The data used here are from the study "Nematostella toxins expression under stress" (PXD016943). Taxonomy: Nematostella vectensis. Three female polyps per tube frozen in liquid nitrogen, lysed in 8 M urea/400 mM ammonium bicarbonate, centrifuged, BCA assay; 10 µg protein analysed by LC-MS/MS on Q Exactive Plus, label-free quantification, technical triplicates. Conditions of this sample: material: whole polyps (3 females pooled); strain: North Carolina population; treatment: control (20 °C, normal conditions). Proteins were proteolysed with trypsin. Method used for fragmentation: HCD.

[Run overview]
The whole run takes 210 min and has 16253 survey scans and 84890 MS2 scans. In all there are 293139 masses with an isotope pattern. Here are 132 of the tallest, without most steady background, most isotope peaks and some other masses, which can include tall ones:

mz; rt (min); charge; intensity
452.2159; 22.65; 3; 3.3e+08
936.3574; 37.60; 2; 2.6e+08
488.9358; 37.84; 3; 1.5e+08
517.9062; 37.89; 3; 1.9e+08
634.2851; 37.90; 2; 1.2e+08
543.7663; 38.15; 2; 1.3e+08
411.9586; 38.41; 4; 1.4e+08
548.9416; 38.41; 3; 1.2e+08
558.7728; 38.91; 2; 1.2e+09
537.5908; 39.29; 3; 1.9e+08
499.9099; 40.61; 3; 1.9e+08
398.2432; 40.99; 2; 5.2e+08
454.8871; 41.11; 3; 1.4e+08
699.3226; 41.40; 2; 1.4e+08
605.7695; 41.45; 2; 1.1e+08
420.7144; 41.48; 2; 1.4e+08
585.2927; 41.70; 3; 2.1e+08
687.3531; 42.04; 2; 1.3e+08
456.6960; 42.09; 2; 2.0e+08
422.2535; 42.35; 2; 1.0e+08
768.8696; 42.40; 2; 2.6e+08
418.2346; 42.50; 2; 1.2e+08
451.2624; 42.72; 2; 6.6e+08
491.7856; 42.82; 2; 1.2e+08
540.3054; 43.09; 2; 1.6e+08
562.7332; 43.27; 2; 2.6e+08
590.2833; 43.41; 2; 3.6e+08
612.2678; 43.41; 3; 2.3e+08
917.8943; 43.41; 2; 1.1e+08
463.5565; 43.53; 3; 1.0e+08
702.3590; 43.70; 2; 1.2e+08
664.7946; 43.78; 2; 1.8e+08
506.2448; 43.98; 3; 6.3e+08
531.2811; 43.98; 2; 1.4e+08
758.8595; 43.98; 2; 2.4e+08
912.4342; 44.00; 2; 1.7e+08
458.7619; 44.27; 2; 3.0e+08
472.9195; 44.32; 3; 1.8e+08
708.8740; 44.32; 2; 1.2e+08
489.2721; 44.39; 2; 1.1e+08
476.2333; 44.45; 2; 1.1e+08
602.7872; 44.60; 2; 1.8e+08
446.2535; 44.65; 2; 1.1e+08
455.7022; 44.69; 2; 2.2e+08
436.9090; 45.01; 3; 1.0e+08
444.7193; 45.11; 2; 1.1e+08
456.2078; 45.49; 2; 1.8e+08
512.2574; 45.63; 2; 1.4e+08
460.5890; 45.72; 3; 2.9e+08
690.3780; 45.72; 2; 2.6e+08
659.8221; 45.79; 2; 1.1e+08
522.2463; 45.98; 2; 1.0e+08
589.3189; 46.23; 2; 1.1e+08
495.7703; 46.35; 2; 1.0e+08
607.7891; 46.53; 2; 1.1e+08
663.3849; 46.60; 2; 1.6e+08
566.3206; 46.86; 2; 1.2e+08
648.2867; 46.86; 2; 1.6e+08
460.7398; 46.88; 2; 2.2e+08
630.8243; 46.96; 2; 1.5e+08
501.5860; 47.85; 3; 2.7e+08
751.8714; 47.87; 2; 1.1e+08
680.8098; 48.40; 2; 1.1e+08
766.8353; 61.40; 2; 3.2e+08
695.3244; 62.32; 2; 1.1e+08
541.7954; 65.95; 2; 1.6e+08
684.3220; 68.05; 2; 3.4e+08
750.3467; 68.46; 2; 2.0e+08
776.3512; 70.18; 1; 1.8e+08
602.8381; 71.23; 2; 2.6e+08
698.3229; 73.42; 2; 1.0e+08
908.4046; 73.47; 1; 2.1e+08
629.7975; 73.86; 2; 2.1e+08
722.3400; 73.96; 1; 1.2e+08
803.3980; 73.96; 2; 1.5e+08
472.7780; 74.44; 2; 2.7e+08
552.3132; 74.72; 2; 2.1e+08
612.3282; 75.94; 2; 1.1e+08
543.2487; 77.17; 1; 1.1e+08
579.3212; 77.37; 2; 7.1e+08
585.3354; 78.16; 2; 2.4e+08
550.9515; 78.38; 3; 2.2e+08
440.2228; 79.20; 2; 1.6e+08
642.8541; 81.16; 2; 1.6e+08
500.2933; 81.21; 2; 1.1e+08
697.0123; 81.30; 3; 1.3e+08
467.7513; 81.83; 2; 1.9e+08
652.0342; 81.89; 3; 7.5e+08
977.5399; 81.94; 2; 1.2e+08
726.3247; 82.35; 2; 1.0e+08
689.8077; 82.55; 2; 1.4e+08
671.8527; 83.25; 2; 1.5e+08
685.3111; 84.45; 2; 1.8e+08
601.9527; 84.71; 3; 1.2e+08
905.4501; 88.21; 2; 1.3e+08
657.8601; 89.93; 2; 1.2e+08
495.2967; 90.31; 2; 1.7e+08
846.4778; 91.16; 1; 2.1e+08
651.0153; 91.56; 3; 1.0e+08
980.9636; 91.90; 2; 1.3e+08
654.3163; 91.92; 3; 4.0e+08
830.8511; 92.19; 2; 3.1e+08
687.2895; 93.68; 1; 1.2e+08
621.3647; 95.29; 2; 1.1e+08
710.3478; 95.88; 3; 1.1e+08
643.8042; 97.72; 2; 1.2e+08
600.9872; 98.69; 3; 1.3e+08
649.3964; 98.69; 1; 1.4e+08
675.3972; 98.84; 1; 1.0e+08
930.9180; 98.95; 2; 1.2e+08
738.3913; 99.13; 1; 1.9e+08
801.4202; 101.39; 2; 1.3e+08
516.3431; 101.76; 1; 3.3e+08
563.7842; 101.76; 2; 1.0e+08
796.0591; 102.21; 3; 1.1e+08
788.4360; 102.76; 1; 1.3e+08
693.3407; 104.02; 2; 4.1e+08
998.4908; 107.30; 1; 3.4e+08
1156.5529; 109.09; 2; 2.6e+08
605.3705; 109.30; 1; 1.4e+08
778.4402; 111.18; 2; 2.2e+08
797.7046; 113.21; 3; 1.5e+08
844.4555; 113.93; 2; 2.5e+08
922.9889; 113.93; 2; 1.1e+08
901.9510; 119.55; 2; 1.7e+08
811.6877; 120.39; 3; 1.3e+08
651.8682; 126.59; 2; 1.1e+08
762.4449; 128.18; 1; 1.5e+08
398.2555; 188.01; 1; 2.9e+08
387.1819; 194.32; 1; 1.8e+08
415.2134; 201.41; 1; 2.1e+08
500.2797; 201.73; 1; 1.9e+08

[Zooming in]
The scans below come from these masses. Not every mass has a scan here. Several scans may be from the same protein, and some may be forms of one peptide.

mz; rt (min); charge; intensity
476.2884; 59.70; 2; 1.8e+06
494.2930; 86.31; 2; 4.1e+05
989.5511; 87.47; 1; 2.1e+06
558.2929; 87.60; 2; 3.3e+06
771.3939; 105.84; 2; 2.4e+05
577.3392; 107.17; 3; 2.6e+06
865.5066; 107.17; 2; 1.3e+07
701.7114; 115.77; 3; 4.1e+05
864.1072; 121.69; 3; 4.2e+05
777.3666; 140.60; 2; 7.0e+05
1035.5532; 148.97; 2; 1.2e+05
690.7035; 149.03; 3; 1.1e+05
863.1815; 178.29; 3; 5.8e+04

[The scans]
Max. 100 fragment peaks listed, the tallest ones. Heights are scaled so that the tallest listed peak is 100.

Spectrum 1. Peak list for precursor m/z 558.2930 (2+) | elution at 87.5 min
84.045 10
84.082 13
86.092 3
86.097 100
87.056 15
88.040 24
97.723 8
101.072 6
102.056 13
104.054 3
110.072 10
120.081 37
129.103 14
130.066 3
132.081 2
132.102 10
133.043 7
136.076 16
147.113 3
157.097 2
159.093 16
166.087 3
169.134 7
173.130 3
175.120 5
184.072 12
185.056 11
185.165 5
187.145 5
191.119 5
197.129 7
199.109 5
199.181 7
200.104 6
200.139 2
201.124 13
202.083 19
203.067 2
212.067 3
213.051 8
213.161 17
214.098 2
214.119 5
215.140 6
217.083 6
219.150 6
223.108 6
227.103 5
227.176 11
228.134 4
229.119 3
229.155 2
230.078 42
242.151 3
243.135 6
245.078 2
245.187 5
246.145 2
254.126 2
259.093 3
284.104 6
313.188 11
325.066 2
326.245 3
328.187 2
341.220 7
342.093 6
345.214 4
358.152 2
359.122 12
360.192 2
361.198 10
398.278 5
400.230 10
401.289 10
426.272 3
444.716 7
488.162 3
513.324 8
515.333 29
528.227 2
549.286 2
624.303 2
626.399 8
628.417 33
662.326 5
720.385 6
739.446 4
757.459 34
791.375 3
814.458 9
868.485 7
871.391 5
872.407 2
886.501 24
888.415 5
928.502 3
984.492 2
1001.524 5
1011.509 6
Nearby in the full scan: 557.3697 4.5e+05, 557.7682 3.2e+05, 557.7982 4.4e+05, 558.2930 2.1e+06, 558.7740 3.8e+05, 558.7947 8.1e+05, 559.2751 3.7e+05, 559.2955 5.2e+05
Sequences that fit:
#1 NDEELNRLL	confident
Peak labels: immonium L/I (86.097) | b2 (230.078) | y6 (757.459) | y5 (628.417) | y4 (515.333) | immonium D (88.040) | y7 (886.501) | a2 (202.083) | a1 (87.056) | immonium E (102.056) | b3 (359.122) | y2-H2O (227.176) | y3 (401.289) | immonium E-H2O (84.045) | y1 (132.102) | b2-NH3 (213.051) | y7-H2O (868.485) | b3-NH3 (342.093) | internal EL-CO (215.140) | internal EL (243.135) | internal DE-CO (217.083) | y2 (245.187) | y8 (1001.524) | b7 (871.391) | y6-H2O (739.446) | internal LN (228.134) | b4 (488.162) | internal EE (259.093) | b2-H2O (212.067) | internal DE (245.078) | p-H2O^2 (549.286) | internal LN-CO (200.139)

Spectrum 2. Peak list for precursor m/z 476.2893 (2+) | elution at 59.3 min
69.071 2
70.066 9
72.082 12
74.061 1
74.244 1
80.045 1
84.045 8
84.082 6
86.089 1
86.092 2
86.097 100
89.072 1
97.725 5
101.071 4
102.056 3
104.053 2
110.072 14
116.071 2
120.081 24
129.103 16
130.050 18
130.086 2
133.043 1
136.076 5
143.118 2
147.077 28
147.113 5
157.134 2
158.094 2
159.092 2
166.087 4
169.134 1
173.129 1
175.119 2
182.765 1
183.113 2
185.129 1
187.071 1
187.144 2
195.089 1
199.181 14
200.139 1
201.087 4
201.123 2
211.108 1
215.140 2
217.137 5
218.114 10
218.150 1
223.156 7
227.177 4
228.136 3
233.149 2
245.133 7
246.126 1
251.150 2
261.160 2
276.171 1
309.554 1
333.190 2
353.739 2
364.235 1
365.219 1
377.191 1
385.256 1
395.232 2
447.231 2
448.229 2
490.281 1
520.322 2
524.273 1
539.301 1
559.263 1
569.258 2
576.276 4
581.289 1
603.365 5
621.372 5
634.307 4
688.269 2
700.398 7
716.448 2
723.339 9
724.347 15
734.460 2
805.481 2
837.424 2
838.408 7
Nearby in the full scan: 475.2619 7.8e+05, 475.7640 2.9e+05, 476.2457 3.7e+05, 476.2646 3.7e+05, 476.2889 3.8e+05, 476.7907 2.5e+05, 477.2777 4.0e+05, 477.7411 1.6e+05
Sequences that fit:
#1 LLHGVTIAQ	confident
Peak labels: immonium L/I (86.097) | y1 (147.077) | y1-NH3 (130.050) | a2 (199.181) | immonium H (110.072) | immonium V (72.082) | y2 (218.114) | immonium Q-NH3 (84.045) | internal LH-CO (223.156) | b6 (621.372) | b6-H2O (603.365) | y2-NH3 (201.087) | immonium Q (101.071) | b2 (227.177) | b7-H2O (716.448) | internal LH (251.150) | internal VT-H2O (183.113) | internal IA-CO (157.134) | b7 (734.460) | b5 (520.322) | b8 (805.481) | internal TI (215.140) | internal VT (201.123) | internal TI-CO (187.144) | internal VT-CO (173.129) | internal IA (185.129) | b3 (364.235) | internal HG (195.089) | immonium T (74.061)

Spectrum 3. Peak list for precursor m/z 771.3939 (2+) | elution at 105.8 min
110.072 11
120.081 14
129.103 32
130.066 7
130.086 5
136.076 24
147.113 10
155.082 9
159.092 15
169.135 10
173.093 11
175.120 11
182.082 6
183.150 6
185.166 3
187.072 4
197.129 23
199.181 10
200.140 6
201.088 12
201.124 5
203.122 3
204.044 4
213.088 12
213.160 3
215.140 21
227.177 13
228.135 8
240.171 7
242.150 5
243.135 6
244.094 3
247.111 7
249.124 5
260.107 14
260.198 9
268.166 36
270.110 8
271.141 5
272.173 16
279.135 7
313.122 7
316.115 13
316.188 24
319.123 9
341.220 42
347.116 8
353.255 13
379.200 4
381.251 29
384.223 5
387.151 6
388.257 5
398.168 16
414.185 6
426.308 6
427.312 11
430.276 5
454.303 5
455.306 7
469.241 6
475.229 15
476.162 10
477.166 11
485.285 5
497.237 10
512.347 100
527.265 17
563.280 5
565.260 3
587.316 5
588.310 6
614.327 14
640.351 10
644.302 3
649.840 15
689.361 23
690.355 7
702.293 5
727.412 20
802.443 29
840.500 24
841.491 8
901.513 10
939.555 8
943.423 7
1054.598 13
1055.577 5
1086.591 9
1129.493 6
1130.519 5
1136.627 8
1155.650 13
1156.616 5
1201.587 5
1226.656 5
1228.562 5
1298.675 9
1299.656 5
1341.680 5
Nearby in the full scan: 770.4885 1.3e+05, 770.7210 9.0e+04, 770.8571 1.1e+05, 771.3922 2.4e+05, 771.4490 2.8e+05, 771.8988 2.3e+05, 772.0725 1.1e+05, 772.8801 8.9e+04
Sequences that fit:
#1 AEDATDVILENVPR	fairly confident
Peak labels: y7 (840.500) | y6 (727.412) | y2 (272.173) | y5 (614.327) | b3 (316.115) | y9 (1054.598) | y10 (1155.650) | b2 (201.088) | a2 (173.093) | y1 (175.120) | y8 (939.555) | b4 (387.151) | y4 (485.285) | b7 (702.293)

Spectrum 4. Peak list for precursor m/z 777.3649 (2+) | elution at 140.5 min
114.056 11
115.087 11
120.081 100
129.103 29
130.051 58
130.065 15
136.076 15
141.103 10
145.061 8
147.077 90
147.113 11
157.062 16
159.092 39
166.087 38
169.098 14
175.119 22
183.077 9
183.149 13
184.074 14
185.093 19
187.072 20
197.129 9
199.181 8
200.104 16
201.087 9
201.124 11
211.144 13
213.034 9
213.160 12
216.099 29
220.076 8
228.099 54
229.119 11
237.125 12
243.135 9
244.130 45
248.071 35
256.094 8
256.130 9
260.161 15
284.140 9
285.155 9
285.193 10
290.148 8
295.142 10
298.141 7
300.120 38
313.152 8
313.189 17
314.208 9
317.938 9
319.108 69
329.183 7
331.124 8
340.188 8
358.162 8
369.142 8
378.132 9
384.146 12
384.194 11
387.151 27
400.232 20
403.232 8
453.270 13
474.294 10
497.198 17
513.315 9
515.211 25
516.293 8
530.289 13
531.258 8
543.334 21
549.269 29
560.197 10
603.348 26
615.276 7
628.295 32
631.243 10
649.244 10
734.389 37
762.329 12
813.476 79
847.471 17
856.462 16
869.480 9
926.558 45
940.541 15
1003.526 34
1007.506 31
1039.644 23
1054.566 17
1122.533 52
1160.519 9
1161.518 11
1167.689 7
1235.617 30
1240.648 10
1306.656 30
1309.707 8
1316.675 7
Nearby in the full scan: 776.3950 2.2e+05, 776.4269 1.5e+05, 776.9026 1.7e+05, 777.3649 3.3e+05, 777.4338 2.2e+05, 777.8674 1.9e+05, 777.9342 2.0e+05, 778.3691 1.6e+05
Sequences that fit:
#1 SC(+57.02)ALDC(+57.02)IMSLLDR	confident
Peak labels: b3 (319.108) | y9 (1122.533) | y6 (734.389) | b2 (248.071) | y8 (1007.506) | y10 (1235.617) | y11 (1306.656) | y5 (603.348) | y1 (175.119) | y7 (847.471) | y3 (403.232) | a2 (220.076) | y2 (290.148)

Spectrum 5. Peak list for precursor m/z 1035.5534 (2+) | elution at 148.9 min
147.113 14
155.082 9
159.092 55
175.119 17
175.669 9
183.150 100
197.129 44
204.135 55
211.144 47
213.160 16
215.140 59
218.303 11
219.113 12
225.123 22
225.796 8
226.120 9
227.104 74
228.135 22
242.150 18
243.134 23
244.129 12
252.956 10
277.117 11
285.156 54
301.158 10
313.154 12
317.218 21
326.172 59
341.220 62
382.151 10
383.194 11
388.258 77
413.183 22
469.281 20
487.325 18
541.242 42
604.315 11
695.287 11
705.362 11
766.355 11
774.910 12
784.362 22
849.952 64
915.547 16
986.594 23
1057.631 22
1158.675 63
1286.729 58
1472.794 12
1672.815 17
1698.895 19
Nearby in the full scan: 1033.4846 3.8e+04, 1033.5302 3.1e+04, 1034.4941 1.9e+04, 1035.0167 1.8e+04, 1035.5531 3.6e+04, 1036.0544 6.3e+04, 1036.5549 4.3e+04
Sequences that fit:
#1 EIEPEWQTAASEVLVALGK	confident
Peak labels: y4 (388.258) | internal EP (227.104) | y16^2 (849.952) | y12 (1158.675) | internal VALG (341.220) | a2 (215.140) | y13 (1286.729) | y2 (204.135) | immonium W (159.092) | internal PEWQ (541.242) | y10 (986.594) | b2 (243.134) | b6 (784.362) | internal PEW (413.183) | b2-H2O (225.123) | y11 (1057.631) | y3 (317.218) | y16 (1698.895) | internal ALG (242.150) | y5 (487.325) | y9 (915.547) | internal VL (213.160) | y1 (147.113) | y14 (1472.794) | internal TAA (244.129) | b6-H2O (766.355) | internal TAA-H2O (226.120)

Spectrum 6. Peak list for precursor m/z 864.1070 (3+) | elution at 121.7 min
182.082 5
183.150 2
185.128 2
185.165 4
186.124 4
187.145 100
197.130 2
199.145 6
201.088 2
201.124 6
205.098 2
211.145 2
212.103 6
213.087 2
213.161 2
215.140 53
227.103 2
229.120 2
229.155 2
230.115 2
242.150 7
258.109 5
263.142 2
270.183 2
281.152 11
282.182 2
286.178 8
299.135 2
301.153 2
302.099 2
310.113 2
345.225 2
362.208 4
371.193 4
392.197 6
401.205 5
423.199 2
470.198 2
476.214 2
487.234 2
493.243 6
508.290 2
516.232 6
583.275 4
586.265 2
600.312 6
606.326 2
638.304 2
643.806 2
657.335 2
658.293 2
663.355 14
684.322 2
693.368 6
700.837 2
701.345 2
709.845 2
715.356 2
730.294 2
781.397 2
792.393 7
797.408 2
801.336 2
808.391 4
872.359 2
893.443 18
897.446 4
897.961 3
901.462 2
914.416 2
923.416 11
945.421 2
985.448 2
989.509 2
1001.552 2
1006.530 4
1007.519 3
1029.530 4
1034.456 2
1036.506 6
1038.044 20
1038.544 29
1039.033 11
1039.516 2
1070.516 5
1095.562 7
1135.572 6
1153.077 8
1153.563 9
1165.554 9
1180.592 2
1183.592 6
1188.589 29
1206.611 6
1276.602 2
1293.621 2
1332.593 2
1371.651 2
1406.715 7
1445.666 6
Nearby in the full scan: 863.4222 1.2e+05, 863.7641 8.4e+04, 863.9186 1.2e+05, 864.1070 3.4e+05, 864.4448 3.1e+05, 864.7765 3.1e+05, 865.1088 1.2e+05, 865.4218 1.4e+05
Sequences that fit:
#1 TLADDPALSGDKSLAEITEGLTNMK	confident
Peak labels: a2 (187.145) | b2 (215.140) | y23^2 (1188.589) | y20^2+i (1038.544) | y20^2 (1038.044) | y8 (893.443) | y6 (663.355) | y22^2 (1153.077) | b3 (286.178) | y13 (1406.715) | y7 (792.393) | y21^2 (1095.562) | y4 (493.243) | y10 (1135.572) | y3 (392.197) | y11 (1206.611) | internal LS (201.124) | b5 (516.232) | b4 (401.205) | y20-NH3^2 (1029.530) | y9 (1006.530) | b2-H2O (197.130) | internal DP (213.087) | internal AE (201.088) | internal GDK (301.153) | b7 (684.322) | internal ADD (302.099) | y5 (606.326) | internal PAL (282.182) | b8 (797.408) | y19^2 (989.509) | y4-NH3 (476.214) | internal LA (185.128)

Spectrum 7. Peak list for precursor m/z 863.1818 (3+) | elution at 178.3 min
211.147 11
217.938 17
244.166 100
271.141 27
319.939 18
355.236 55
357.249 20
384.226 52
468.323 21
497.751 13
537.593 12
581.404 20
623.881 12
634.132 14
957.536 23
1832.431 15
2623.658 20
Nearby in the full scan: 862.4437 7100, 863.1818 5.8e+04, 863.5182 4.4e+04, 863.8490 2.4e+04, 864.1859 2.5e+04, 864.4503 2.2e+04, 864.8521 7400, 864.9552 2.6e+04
Sequences that fit:
#1 LLQILSPILNPSLVEIWDSVIPK	fairly confident
Peak labels: y2 (244.166) | b3 (355.236) | y8 (957.536) | b4 (468.323) | y3 (357.249) | b5 (581.404)

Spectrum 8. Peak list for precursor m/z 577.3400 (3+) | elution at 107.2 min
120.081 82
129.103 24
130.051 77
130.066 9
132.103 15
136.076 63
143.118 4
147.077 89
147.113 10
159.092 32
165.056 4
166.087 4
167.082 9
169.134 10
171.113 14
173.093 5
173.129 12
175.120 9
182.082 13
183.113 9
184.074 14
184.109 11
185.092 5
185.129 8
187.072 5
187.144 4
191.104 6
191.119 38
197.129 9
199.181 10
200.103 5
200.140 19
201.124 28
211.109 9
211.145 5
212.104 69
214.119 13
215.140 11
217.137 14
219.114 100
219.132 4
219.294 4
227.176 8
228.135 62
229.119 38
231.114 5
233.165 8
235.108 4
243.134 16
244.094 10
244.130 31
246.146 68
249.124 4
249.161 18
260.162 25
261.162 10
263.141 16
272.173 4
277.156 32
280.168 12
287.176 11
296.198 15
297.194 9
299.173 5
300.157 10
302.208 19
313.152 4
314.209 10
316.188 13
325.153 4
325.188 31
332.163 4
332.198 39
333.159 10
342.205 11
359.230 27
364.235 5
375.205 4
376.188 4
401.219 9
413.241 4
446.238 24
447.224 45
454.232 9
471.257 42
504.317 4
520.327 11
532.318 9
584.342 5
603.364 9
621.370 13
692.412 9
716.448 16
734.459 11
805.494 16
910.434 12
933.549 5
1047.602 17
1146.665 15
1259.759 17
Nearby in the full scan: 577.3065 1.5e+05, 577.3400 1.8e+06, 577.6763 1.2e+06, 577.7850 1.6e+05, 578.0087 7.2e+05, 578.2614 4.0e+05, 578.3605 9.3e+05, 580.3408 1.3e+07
Relative to scan 2, the neutral mass is about 778.43 Da heavier. Recurring here: that scan's b2, b3, b5, b6, b7, b8 and y1.
Sequences that fit:
#1 LLHGVTIAQGGVLPNIQ	confident
Peak labels: y1 (147.077) | y1-NH3 (130.051) | y4 (471.257) | internal LPN (325.188) | y2 (260.162) | b11 (1047.602) | b13 (1259.759) | y2-NH3 (243.134) | b8 (805.494) | b7-H2O (716.448) | b12 (1146.665) | internal VTI-H2O (296.198) | b6 (621.370) | internal GGV (214.119) | b7 (734.459) | b5 (520.327) | internal VTI (314.209) | a2 (199.181) | y4-NH3 (454.232) | b6-H2O (603.364) | b2 (227.176) | b9 (933.549) | y5 (584.342) | b3 (364.235)

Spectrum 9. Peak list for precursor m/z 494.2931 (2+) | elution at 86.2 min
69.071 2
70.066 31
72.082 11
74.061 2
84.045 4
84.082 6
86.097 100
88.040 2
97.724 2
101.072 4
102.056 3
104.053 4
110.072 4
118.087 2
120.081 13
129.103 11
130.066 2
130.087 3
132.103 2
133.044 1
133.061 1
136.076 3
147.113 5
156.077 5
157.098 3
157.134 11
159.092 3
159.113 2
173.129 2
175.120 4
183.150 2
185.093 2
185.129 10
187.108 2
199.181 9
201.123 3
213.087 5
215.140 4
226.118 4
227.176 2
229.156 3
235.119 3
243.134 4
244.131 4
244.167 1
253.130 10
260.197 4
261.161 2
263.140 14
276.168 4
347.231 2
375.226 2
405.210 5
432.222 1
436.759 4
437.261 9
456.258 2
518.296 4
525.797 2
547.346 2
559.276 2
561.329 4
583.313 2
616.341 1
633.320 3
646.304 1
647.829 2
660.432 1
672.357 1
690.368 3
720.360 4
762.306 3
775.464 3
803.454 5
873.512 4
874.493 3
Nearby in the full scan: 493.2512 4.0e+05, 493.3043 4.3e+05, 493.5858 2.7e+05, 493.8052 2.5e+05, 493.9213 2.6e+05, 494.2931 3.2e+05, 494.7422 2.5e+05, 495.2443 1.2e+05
Sequences that fit:
#1 LALESVDKL	fairly confident
Peak labels: immonium L/I (86.097) | immonium V (72.082) | a2 (157.134) | b2 (185.129) | immonium K-NH3 (84.082) | y7 (803.454) | immonium E-H2O (84.045) | y5 (561.329) | y2 (260.197) | y6 (690.368) | y8 (874.493) | immonium E (102.056) | y3 (375.226) | y1 (132.103) | immonium D (88.040) | y6-H2O (672.357)

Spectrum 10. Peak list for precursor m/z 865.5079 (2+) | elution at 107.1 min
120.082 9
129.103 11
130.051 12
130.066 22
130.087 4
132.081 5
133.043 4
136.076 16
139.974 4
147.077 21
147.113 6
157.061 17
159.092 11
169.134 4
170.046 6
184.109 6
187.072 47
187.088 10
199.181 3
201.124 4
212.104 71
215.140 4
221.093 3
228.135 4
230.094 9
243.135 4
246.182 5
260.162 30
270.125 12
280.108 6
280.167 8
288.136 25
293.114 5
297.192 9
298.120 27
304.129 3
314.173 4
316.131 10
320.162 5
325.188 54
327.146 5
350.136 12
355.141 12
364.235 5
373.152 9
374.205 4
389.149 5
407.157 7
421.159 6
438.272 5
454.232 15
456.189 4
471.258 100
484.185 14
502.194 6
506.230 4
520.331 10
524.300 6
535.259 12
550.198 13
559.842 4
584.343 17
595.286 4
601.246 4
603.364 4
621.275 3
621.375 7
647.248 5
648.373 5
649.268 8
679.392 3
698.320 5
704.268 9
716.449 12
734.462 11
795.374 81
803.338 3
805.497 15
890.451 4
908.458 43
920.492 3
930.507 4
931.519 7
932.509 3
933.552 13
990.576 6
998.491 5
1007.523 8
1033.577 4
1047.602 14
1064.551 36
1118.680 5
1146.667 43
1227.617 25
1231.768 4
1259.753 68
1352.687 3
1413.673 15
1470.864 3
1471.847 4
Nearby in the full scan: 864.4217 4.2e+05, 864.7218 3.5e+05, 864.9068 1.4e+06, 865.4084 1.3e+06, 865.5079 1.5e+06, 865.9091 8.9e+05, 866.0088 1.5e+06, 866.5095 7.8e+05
The same neutral mass as scan 8, in a different charge state and at about the same time. The peaks in common include that scan's b9, b11, b12, b13, y1, y2, y4 and y5.
Sequences that fit:
#1 LLHGVTIAQGGVLPNIQ	confident
Peak labels: y4 (471.258) | b13 (1259.753) | internal LPN (325.188) | b12 (1146.667) | y2 (260.162) | y1 (147.077) | y5 (584.343) | b8 (805.497) | y4-NH3 (454.232) | b11 (1047.602) | b9 (933.552) | y1-NH3 (130.051) | b7-H2O (716.449) | b7 (734.462) | b5 (520.331) | b6 (621.375) | b11^2 (524.300) | b10 (990.576) | a12 (1118.680) | internal LPNI (438.272) | b3 (364.235) | y3 (374.205) | b6-H2O (603.364) | y2-NH3 (243.135) | a2 (199.181)

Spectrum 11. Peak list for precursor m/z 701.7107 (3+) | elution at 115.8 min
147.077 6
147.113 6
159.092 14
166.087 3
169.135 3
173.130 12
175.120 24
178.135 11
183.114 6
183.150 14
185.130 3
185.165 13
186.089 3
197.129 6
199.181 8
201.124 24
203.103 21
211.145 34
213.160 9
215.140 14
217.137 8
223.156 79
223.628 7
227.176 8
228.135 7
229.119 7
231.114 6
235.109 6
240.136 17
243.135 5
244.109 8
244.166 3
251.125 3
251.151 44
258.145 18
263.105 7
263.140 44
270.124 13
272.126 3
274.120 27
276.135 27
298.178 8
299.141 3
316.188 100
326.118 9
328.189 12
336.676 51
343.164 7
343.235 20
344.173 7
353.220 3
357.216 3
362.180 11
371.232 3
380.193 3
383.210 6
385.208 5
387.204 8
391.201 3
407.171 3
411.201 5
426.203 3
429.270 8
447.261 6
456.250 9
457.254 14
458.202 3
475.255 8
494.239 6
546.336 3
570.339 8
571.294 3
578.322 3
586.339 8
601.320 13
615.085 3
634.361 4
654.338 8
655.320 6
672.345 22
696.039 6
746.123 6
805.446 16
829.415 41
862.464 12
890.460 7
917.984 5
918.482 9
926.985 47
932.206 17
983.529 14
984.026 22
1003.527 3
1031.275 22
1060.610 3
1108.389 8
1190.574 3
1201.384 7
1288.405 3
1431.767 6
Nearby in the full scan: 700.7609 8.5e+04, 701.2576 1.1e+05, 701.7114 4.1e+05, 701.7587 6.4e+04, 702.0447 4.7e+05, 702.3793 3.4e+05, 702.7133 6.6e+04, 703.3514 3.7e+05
Sequences that fit:
#1 HIENPWLISILDPERDR	confident
Peak labels: a2 (223.156) | y5^2 (336.676) | y15^2 (926.985) | b2 (251.151) | y1 (175.120) | y5 (672.345) | y16^2+i (984.026) | y13^2 (805.446) | y16^2 (983.529) | immonium W (159.092) | y14^2 (862.464) | b3-H2O (362.180) | y15-H2O^2+i (918.482) | y5-H2O (654.338) | y3^2 (223.628) | b7 (890.460) | b12 (1431.767) | b4 (494.239) | y5-NH3 (655.320) | y15-H2O^2 (917.984) | b3 (380.193)

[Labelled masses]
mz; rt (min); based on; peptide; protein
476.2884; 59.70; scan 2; LLHGVTIAQ; Histone H4 (A7TCZ1)
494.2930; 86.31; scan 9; LALESVDKL; Maestro heat-like repeat-containing protein family member 1 (A7RPZ1)
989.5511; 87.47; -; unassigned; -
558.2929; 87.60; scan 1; NDEELNRLL; Histone H4 (A7TCZ1)
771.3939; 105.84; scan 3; AEDATDVILENVPR; Maestro heat-like repeat-containing protein family member 1 (A7RPZ1)
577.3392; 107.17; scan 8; LLHGVTIAQGGVLPNIQ; Histone H4 (A7TCZ1)
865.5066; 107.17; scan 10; LLHGVTIAQGGVLPNIQ; Histone H4 (A7TCZ1)
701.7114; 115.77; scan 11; HIENPWLISILDPERDR; Maestro heat-like repeat-containing protein family member 1 (A7RPZ1)
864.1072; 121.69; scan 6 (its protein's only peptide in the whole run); TLADDPALSGDKSLAEITEGLTNMK; Uncharacterized protein (A7SKK5) (rests on one peptide)
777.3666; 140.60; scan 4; SC(+57.02)ALDC(+57.02)IMSLLDR; Maestro heat-like repeat-containing protein family member 1 (A7RPZ1)
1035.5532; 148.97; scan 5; EIEPEWQTAASEVLVALGK; Maestro heat-like repeat-containing protein family member 1 (A7RPZ1)
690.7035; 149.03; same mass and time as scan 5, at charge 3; EIEPEWQTAASEVLVALGK; Maestro heat-like repeat-containing protein family member 1 (A7RPZ1)
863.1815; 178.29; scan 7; LLQILSPILNPSLVEIWDSVIPK; Maestro heat-like repeat-containing protein family member 1 (A7RPZ1)

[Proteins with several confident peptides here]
- Scans 1, 2, 8 and 10: 3 peptides of Histone H4 (NEMVEDRAFT_v1g225433, A7TCZ1). These scans cover residues 89-112 of its 254 residues.
- Scans 3, 4, 5, 7, 9 and 11: 6 peptides of Maestro heat-like repeat-containing protein family member 1 (NEMVEDRAFT_v1g89449, A7RPZ1). These scans cover residues 1-19, 446-468, 769-777, 797-813, 1073-1086 and 1122-1134 of its 1495 residues.